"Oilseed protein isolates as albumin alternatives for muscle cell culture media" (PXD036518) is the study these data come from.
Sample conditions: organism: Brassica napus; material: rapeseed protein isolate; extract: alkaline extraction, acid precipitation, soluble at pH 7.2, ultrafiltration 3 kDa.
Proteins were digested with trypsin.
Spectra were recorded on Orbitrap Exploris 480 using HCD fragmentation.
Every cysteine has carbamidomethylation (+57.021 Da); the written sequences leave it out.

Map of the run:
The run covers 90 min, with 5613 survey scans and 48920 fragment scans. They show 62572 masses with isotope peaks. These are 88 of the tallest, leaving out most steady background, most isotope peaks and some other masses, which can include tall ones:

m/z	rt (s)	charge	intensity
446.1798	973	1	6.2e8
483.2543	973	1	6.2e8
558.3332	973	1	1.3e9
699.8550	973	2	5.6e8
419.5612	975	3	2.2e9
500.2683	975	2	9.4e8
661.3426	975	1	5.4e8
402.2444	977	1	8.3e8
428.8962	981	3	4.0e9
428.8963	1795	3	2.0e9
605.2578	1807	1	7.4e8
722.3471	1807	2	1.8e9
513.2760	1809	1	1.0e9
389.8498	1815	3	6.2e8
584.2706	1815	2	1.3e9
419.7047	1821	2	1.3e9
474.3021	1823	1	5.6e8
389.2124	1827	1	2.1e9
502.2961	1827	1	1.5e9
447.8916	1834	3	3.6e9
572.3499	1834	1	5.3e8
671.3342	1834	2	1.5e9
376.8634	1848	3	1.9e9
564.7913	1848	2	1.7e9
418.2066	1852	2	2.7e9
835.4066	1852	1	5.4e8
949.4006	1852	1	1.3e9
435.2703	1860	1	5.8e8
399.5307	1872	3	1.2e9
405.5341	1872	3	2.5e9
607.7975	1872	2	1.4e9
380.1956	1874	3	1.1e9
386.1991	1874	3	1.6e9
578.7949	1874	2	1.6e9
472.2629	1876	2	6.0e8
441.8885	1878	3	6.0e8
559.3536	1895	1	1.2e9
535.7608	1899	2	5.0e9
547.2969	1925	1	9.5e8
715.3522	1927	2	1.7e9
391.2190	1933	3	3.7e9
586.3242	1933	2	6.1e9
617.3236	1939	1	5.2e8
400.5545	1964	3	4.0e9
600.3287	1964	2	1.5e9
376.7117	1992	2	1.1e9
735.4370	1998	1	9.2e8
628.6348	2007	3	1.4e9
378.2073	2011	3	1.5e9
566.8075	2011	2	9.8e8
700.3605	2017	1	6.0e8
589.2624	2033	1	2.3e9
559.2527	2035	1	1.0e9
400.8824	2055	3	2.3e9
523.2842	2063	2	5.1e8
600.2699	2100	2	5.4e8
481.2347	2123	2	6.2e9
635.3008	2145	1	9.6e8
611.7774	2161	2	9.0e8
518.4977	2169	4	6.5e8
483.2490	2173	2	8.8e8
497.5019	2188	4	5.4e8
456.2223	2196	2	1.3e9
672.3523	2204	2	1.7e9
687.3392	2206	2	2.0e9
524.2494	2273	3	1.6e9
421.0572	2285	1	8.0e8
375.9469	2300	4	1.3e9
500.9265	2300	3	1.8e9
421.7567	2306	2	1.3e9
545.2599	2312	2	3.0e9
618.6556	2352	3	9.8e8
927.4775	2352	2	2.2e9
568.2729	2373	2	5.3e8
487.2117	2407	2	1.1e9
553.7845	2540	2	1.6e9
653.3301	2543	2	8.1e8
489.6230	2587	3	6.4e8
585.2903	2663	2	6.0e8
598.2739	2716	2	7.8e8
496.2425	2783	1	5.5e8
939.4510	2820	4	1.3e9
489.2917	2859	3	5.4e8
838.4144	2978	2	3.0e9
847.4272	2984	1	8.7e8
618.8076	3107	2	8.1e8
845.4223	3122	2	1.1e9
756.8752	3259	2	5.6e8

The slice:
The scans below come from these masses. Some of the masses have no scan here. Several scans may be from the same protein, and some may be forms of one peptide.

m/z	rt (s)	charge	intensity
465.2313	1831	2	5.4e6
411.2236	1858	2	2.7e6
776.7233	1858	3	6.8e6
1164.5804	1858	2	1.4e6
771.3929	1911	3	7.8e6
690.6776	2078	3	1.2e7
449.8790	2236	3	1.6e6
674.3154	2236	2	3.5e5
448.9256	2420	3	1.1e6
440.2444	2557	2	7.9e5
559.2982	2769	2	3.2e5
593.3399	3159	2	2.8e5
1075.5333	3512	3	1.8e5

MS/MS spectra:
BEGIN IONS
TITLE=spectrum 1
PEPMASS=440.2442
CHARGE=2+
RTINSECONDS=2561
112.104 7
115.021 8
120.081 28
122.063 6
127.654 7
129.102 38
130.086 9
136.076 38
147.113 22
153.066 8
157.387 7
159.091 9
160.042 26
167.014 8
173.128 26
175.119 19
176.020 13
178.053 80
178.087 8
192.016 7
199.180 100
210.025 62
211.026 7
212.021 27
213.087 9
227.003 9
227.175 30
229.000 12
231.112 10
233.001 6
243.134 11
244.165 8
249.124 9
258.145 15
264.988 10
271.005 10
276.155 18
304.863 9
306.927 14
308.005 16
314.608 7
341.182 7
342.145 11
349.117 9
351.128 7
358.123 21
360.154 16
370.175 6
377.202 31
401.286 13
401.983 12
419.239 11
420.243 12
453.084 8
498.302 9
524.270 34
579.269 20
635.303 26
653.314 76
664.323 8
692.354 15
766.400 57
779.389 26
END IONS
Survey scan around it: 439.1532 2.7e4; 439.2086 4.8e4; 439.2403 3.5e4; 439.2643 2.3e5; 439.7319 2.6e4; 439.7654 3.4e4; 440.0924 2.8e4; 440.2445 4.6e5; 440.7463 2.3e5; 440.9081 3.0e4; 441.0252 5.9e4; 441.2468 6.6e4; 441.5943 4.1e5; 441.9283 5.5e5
Identified fragments: 147.11 -> y1 | 276.16 -> y2 | 377.20 -> y3 | 524.27 -> y4 | 653.31 -> y5 | 766.40 -> y6 | 227.18 -> b2 | 129.10 -> y1-H2O | 130.09 -> y1-NH3 | 258.15 -> y2-H2O | 635.30 -> y5-H2O | 199.18 -> a2 | 120.08 -> immonium F
Hits:
  LLEFTEK (confidence 0.95)
From: Isocitrate dehydrogenase [NADP] (BnaA07g25510D, A0A078F345)

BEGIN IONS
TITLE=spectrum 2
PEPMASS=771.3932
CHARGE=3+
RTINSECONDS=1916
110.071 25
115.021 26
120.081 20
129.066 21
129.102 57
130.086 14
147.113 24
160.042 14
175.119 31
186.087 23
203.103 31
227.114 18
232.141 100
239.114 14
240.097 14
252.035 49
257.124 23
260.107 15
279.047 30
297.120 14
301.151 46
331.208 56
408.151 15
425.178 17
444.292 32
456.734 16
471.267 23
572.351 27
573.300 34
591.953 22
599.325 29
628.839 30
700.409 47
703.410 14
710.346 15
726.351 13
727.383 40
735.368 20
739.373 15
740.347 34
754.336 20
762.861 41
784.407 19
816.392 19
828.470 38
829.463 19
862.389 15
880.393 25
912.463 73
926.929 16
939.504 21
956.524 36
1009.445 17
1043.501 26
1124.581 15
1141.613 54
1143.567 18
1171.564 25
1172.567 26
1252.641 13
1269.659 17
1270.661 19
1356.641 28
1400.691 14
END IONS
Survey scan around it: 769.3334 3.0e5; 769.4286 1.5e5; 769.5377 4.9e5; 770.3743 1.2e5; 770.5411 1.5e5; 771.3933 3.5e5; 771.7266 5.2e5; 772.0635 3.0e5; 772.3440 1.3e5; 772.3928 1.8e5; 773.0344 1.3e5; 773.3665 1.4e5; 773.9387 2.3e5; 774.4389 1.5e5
Identified fragments: 175.12 -> y1 | 232.14 -> y2 | 331.21 -> y3 | 444.29 -> y4 | 572.35 -> y5 | 700.41 -> y6 | 828.47 -> y7 | 956.52 -> y8 | 1141.61 -> y10 | 1269.66 -> y11 | 1400.69 -> y12 | 471.27 -> b4 | 599.33 -> b5 | 727.38 -> b6 | 784.41 -> b7 | 912.46 -> b8 | 456.73 -> b8++ | 1043.50 -> b9 | 1171.56 -> b10 | 1356.64 -> b12 | 939.50 -> y8-NH3 | 1124.58 -> y10-NH3 | 1252.64 -> y11-NH3 | 227.11 -> b2-NH3 | 862.39 -> b15-NH3++ | 1143.57 -> a10 | 186.09 -> int. QG | 257.12 -> int. QQ | 260.11 -> int. QM | 1172.57 -> b10 13C | 1270.66 -> y11 13C
Hits:
  SRVQQQGQMQGQQQQQIVGR (confidence 0.99)
From: BnaC01g19310D protein (BnaC01g19310D, A0A078GVU3)

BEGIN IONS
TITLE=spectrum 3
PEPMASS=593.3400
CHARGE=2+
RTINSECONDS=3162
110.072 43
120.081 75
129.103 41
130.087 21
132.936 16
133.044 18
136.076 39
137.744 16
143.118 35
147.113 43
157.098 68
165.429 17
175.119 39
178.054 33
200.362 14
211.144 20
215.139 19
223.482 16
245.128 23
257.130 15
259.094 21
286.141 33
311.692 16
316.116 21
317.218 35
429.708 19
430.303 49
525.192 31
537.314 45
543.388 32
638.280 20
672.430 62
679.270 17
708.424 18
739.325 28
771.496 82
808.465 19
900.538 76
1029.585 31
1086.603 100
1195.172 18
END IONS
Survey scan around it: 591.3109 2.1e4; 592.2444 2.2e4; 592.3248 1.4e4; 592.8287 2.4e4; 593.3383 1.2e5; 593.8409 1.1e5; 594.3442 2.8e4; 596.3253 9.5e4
Identified fragments: 147.11 -> y1 | 317.22 -> y3 | 430.30 -> y4 | 543.39 -> y5 | 672.43 -> y6 | 771.50 -> y7 | 900.54 -> y8 | 1029.59 -> y9 | 1086.60 -> y10 | 157.10 -> b2 | 286.14 -> b3 | 130.09 -> y1-NH3 | 129.10 -> a2 | 259.09 -> int. EE | 316.12 -> int. GEE
Hits:
  VGEEVEILGLK (confidence 0.99)
From: Elongation factor Tu (BnaC03g30500D, A0A078G020)

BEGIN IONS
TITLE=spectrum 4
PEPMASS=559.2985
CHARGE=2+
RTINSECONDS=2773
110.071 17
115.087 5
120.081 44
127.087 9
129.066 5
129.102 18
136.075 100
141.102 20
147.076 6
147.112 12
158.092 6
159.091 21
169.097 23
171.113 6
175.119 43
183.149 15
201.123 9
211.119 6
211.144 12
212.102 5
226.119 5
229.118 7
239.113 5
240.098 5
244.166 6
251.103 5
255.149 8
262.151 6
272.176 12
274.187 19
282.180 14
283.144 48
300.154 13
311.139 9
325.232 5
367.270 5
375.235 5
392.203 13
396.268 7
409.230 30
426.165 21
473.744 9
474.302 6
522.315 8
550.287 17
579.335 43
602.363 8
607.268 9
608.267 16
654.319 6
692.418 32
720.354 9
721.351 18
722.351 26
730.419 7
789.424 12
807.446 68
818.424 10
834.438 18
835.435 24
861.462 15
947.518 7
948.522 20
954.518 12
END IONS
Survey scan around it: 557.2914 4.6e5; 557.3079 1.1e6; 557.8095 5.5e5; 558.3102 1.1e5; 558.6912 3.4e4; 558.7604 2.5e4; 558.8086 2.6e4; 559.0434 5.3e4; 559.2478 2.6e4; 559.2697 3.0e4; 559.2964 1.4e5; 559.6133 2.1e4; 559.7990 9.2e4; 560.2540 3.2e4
Identified fragments: 175.12 -> y1 | 409.23 -> y3 | 522.32 -> y4 | 579.34 -> y5 | 692.42 -> y6 | 807.45 -> y7 | 954.52 -> y8 | 311.14 -> b2 | 426.17 -> b3 | 158.09 -> y1-NH3 | 392.20 -> y3-NH3 | 283.14 -> a2 | 550.29 -> parent-H2O++ | 171.11 -> int. LG | 183.15 -> int. LP-CO | 201.12 -> int. DL-CO | 211.14 -> int. LP | 229.12 -> int. DL | 110.07 -> immonium H | 120.08 -> immonium F | 136.08 -> immonium Y
Hits:
  YFDLGLPHR (confidence 0.90)
From: Isocitrate dehydrogenase [NADP] (BnaA07g25510D, A0A078F345)

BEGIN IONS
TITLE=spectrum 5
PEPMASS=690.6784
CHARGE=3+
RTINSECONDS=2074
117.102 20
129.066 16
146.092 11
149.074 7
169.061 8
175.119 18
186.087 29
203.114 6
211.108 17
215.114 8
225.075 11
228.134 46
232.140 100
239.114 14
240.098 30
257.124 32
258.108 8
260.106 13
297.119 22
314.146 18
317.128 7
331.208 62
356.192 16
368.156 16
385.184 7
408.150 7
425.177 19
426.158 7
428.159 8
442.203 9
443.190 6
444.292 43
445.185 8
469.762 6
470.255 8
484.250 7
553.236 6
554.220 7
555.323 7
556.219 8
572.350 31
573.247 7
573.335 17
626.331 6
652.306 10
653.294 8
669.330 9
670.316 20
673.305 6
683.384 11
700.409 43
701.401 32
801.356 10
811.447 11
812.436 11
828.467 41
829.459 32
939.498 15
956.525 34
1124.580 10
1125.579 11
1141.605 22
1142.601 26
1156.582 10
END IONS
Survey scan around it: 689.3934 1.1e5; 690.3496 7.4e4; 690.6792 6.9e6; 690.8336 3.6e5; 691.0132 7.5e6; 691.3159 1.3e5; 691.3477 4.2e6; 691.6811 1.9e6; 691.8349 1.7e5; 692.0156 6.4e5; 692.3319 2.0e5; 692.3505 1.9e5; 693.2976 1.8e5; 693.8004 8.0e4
Against scan 2, this peptide measures about 242.14 Da lighter. The peaks in common include scan 2's y2, y3, y4, y5, y6, y7, y8 and y10. Shifted by that mass: scan 2's b8 to 670.32 (b6 here), b9 to 801.36 (b7 here).
Identified fragments: 175.12 -> y1 | 232.14 -> y2 | 331.21 -> y3 | 444.29 -> y4 | 572.35 -> y5 | 700.41 -> y6 | 828.47 -> y7 | 956.53 -> y8 | 1141.61 -> y10 | 228.13 -> b2 | 356.19 -> b3 | 484.25 -> b4 | 670.32 -> b6 | 801.36 -> b7 | 215.11 -> y2-NH3 | 555.32 -> y5-NH3 | 683.38 -> y6-NH3 | 811.45 -> y7-NH3 | 939.50 -> y8-NH3 | 470.26 -> y8-NH3++ | 1124.58 -> y10-NH3 | 211.11 -> b2-NH3 | 652.31 -> b6-H2O | 653.29 -> b6-NH3 | 186.09 -> int. QG | 257.12 -> int. QQ | 260.11 -> int. MQ | 314.15 -> int. QQG | 317.13 -> int. MQG | 385.18 -> int. QQQ | 442.20 -> int. QQQG | 443.19 -> int. QQGQ(+0.98) | 445.19 -> int. MQGQ | 1125.58 -> y10-NH3 13C | 1142.60 -> y10 13C
Hits:
  VQQQGQ(+0.98)MQGQQQQQIVGR (confidence 0.80)
  VQQQ(+0.98)GQMQGQQQQQIVGR (confidence 0.05)
  VQQQGQMQGQQQQQIVGR isolated at M+1 (confidence 0.05)
From: BnaC01g19310D protein (BnaC01g19310D, A0A078GVU3)

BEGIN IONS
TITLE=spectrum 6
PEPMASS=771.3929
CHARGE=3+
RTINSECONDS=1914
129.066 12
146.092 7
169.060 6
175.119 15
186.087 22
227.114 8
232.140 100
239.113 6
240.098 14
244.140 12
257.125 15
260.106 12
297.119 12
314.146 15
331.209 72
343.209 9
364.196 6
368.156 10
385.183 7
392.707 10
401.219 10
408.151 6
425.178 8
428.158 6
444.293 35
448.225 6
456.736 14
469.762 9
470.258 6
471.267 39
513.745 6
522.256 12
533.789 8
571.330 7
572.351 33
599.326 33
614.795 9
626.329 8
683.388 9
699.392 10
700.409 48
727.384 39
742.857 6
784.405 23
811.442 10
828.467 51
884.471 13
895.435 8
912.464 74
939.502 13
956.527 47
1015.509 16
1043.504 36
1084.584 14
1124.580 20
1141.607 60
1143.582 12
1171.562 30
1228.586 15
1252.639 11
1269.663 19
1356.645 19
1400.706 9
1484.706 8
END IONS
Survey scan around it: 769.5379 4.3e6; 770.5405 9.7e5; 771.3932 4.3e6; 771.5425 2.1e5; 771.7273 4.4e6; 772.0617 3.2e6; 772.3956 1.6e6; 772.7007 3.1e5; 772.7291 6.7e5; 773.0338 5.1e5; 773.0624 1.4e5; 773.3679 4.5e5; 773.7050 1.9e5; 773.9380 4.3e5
The same precursor as scan 2 and at about the same time. Recurring here: that scan's y4, y5, y6, y7, y8, y10, y11 and y12.
Identified fragments: 175.12 -> y1 | 232.14 -> y2 | 331.21 -> y3 | 444.29 -> y4 | 572.35 -> y5 | 700.41 -> y6 | 828.47 -> y7 | 956.53 -> y8 | 1084.58 -> y9 | 1141.61 -> y10 | 1269.66 -> y11 | 1400.71 -> y12 | 244.14 -> b2 | 343.21 -> b3 | 471.27 -> b4 | 599.33 -> b5 | 727.38 -> b6 | 364.20 -> b6++ | 784.41 -> b7 | 392.71 -> b7++ | 912.46 -> b8 | 456.74 -> b8++ | 1043.50 -> b9 | 522.26 -> b9++ | 1171.56 -> b10 | 1228.59 -> b11 | 614.80 -> b11++ | 1356.65 -> b12 | 1484.71 -> b13 | 742.86 -> b13++ | 683.39 -> y6-NH3 | 811.44 -> y7-NH3 | 939.50 -> y8-NH3 | 470.26 -> y8-NH3++ | 1124.58 -> y10-NH3 | 1252.64 -> y11-NH3 | 227.11 -> b2-NH3 | 895.44 -> b8-NH3 | 448.23 -> b8-NH3++ | 513.75 -> b9-NH3++ | 571.33 -> a5 | 699.39 -> a6 | 884.47 -> a8 | 1015.51 -> a9 | 186.09 -> int. QG | 257.13 -> int. QQ | 260.11 -> int. QM | 314.15 -> int. QQG | 385.18 -> int. QQQ
Hits:
  SRVQQQGQMQGQQQQQIVGR (confidence 0.99)
From: BnaC01g19310D protein (BnaC01g19310D, A0A078GVU3)

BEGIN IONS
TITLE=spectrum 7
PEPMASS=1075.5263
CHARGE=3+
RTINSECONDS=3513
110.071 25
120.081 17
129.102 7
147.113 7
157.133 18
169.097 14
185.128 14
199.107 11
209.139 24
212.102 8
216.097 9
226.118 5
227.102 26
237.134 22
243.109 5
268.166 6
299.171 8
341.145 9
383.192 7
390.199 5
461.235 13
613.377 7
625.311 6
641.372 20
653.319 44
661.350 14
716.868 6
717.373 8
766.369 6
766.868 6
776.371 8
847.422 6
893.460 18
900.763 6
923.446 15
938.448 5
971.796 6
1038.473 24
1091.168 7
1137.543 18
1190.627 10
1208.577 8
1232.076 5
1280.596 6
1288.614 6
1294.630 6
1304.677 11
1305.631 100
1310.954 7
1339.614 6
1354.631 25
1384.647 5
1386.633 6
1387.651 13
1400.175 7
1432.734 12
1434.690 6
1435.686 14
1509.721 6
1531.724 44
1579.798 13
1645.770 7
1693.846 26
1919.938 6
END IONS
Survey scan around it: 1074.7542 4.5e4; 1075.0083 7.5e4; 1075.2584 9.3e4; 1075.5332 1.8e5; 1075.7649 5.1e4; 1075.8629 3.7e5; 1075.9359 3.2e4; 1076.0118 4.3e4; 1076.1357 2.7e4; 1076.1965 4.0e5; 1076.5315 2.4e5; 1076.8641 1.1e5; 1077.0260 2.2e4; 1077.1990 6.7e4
Identified fragments: 147.11 -> y1 | 390.20 -> y3 | 461.24 -> y4 | 661.35 -> y6 | 776.37 -> y7 | 923.45 -> y8 | 1038.47 -> y9 | 1137.54 -> y10 | 1208.58 -> y11 | 1305.63 -> y12 | 653.32 -> y12++ | 1531.72 -> y14 | 766.37 -> y14++ | 1645.77 -> y15 | 185.13 -> b2 | 299.17 -> b3 | 893.46 -> b8 | 1190.63 -> b11 | 1304.68 -> b12 | 1432.73 -> b13 | 716.87 -> b13++ | 1579.80 -> b14 | 1693.85 -> b15 | 847.42 -> b15++ | 1919.94 -> b17 | 129.10 -> y1-H2O | 1288.61 -> y12-NH3 | 383.19 -> b4-NH3 | 625.31 -> b6-H2O | 157.13 -> a2 | 169.10 -> int. PA | 199.11 -> int. PE-CO | 212.10 -> int. NP | 216.10 -> int. NT | 227.10 -> int. PE | 243.11 -> int. NQ | 268.17 -> int. PAV | 341.15 -> int. NPE | 110.07 -> immonium H | 120.08 -> immonium F | 717.37 -> b13++ 13C | 766.87 -> y14++ 13C
Hits:
  AINTGWLHPSINQFNPEPAVDFDTVANEK (confidence 0.99)
From: 3-oxoacyl-[acyl-carrier-protein] synthase I, chloroplastic (BnaA02g24400D, A0A078I1J8)

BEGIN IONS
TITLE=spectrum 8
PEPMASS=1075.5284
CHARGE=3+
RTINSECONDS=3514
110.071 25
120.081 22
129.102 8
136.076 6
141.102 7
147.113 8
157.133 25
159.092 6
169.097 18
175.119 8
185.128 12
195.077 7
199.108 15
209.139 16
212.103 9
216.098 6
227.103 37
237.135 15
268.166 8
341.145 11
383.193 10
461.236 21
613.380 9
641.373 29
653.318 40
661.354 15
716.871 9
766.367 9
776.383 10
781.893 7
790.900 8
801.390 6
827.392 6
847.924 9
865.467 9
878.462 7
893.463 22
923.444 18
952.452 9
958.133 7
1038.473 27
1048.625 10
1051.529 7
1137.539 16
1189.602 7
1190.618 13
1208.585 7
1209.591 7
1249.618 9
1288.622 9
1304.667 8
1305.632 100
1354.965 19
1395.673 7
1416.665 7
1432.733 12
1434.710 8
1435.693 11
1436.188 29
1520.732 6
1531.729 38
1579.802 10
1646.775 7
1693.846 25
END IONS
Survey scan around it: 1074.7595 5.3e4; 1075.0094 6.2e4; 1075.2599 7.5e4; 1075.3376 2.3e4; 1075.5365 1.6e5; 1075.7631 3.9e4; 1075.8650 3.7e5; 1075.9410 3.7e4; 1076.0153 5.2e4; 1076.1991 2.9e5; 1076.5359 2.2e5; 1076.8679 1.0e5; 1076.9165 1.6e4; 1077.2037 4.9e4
Same precursor as scan 7 and at about the same time. Recurring here: that scan's y8, y9, y10, y11, y12, y12++, y14 and y14++.
Identified fragments: 147.11 -> y1 | 461.24 -> y4 | 661.35 -> y6 | 776.38 -> y7 | 923.44 -> y8 | 1038.47 -> y9 | 1137.54 -> y10 | 1208.59 -> y11 | 1305.63 -> y12 | 653.32 -> y12++ | 1531.73 -> y14 | 766.37 -> y14++ | 1520.73 -> y27++ | 185.13 -> b2 | 893.46 -> b8 | 1304.67 -> b12 | 1432.73 -> b13 | 716.87 -> b13++ | 1579.80 -> b14 | 1693.85 -> b15 | 129.10 -> y1-H2O | 1416.67 -> y13-H2O | 383.19 -> b4-NH3 | 781.89 -> b14-NH3++ | 157.13 -> a2 | 865.47 -> a8 | 141.10 -> int. PA-CO | 169.10 -> int. PA | 199.11 -> int. PE-CO | 212.10 -> int. NP | 216.10 -> int. NT | 227.10 -> int. PE | 268.17 -> int. PAV | 341.15 -> int. NPE | 110.07 -> immonium H | 120.08 -> immonium F | 159.09 -> immonium W | 1209.59 -> y11 13C
Hits:
  AINTGWLHPSINQFNPEPAVDFDTVANEK (confidence 0.99)
From: 3-oxoacyl-[acyl-carrier-protein] synthase I, chloroplastic (BnaA02g24400D, A0A078I1J8)

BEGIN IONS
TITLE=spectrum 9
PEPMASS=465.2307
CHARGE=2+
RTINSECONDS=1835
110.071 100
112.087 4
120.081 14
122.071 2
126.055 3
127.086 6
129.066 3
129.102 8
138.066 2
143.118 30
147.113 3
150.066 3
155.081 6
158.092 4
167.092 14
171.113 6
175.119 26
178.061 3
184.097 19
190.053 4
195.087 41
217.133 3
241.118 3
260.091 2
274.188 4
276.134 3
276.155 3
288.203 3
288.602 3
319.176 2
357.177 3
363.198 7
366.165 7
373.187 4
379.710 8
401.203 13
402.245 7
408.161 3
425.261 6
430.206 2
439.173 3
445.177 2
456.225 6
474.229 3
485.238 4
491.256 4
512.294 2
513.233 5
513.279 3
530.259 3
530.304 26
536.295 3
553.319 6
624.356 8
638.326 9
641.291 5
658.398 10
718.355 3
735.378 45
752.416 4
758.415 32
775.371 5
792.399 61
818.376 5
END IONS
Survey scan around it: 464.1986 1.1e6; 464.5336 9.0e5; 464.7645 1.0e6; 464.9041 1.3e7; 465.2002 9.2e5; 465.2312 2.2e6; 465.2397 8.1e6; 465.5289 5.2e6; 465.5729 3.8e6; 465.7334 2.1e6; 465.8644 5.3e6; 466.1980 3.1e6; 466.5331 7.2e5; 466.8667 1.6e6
Identified fragments: no assignments
Hits: unassigned

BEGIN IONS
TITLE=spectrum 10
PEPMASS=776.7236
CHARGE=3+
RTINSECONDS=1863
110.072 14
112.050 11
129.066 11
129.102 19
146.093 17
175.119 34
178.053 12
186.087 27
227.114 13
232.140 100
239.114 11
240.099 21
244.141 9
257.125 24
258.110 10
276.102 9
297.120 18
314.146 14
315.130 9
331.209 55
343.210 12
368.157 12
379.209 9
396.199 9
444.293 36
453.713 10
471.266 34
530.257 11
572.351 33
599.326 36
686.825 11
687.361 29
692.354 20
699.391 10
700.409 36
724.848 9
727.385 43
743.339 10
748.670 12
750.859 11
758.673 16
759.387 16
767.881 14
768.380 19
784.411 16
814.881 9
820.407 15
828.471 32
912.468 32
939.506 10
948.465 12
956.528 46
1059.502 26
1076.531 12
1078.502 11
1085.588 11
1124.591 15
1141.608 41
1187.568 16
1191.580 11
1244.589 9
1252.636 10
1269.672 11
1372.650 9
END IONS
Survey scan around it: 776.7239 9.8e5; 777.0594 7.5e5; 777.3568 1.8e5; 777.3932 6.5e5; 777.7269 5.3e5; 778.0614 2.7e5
Relative to scan 2, the neutral mass is about 15.99 Da heavier. Recurring here: scan 2's y3, y4, y5, y6, y7, y8, y10 and y11. Shifted by that mass: that scan's b9 to 1059.50, b10 to 1187.57, b12 to 1372.65.
Identified fragments: 175.12 -> y1 | 232.14 -> y2 | 331.21 -> y3 | 444.29 -> y4 | 572.35 -> y5 | 700.41 -> y6 | 828.47 -> y7 | 956.53 -> y8 | 1141.61 -> y10 | 1269.67 -> y11 | 244.14 -> b2 | 343.21 -> b3 | 471.27 -> b4 | 599.33 -> b5 | 727.39 -> b6 | 784.41 -> b7 | 912.47 -> b8 | 1059.50 -> b9 | 530.26 -> b9++ | 1187.57 -> b10 | 1244.59 -> b11 | 1372.65 -> b12 | 686.83 -> b12++ | 750.86 -> b13++ | 814.88 -> b14++ | 939.51 -> y8-NH3 | 1124.59 -> y10-NH3 | 1252.64 -> y11-NH3 | 227.11 -> b2-NH3 | 699.39 -> a6 | 186.09 -> int. QG | 257.13 -> int. QQ | 276.10 -> int. QM(+15.99) | 314.15 -> int. QQG
Hits:
  SRVQQQGQM(+15.99)QGQQQQQIVGR (confidence 0.99)
From: BnaC01g19310D protein (BnaC01g19310D, A0A078GVU3)

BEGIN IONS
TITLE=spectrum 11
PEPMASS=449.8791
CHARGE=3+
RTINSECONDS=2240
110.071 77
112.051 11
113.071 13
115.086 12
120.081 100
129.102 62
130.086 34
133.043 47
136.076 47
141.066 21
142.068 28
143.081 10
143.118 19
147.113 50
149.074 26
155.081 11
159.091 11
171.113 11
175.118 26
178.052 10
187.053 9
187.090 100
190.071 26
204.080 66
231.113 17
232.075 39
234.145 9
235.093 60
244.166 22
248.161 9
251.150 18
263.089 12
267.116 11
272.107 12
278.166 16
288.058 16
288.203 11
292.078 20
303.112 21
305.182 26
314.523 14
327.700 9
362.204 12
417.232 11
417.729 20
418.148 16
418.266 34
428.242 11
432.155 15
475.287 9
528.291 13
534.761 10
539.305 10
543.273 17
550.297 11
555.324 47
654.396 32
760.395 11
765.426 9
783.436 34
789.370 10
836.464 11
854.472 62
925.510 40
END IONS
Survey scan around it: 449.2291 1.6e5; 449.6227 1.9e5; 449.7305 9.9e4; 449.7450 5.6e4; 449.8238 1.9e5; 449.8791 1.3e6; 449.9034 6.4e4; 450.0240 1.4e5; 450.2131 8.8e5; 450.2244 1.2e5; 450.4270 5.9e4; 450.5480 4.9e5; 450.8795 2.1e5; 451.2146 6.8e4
Identified fragments: 147.11 -> y1 | 248.16 -> y2 | 305.18 -> y3 | 418.27 -> y4 | 555.32 -> y5 | 278.17 -> y5++ | 654.40 -> y6 | 327.70 -> y6++ | 783.44 -> y7 | 854.47 -> y8 | 925.51 -> y9 | 543.27 -> y10++ | 263.09 -> b2 | 129.10 -> y1-H2O | 130.09 -> y1-NH3 | 765.43 -> y7-H2O | 836.46 -> y8-H2O | 534.76 -> y10-NH3++ | 235.09 -> a2 | 303.11 -> int. CAA | 432.16 -> int. CAAE | 110.07 -> immonium H | 133.04 -> immonium C(cam)
Hits:
  MMCAAEVHLGTK (confidence 0.99)
From: Small ribosomal subunit protein uS2 (LRP, Q9ZSR8)

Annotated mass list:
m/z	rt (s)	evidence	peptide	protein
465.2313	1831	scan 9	not assigned	-
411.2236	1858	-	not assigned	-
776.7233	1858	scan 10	SRVQQQGQM(+15.99)QGQQQQQIVGR	BnaC01g19310D protein (A0A078GVU3)
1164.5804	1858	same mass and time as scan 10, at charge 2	SRVQQQGQM(+15.99)QGQQQQQIVGR	BnaC01g19310D protein (A0A078GVU3)
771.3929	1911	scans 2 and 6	SRVQQQGQMQGQQQQQIVGR	BnaC01g19310D protein (A0A078GVU3)
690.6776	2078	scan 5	VQQQGQ(+0.98)MQGQQQQQIVGR (modification uncertain)	BnaC01g19310D protein (A0A078GVU3)
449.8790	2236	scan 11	MMCAAEVHLGTK	LRP
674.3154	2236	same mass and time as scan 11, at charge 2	MMCAAEVHLGTK	LRP
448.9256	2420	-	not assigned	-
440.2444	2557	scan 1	LLEFTEK	Isocitrate dehydrogenase [NADP] (A0A078F345)
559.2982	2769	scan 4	YFDLGLPHR	Isocitrate dehydrogenase [NADP] (A0A078F345)
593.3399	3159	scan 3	VGEEVEILGLK	Elongation factor Tu (A0A078G020)
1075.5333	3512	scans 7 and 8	AINTGWLHPSINQFNPEPAVDFDTVANEK	3-oxoacyl-[acyl-carrier-protein] synthase I, chloroplastic (A0A078I1J8)

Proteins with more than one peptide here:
- Scans 1 and 4: 2 peptides of Isocitrate dehydrogenase [NADP] (BnaA07g25510D, A0A078F345). These scans cover residues 43-51 and 352-358 of its 412 residues.
- Scans 2, 5, 6 and 10: 2 peptides of BnaC01g19310D protein (BnaC01g19310D, A0A078GVU3). These scans cover residues 130-149 of its 180 residues.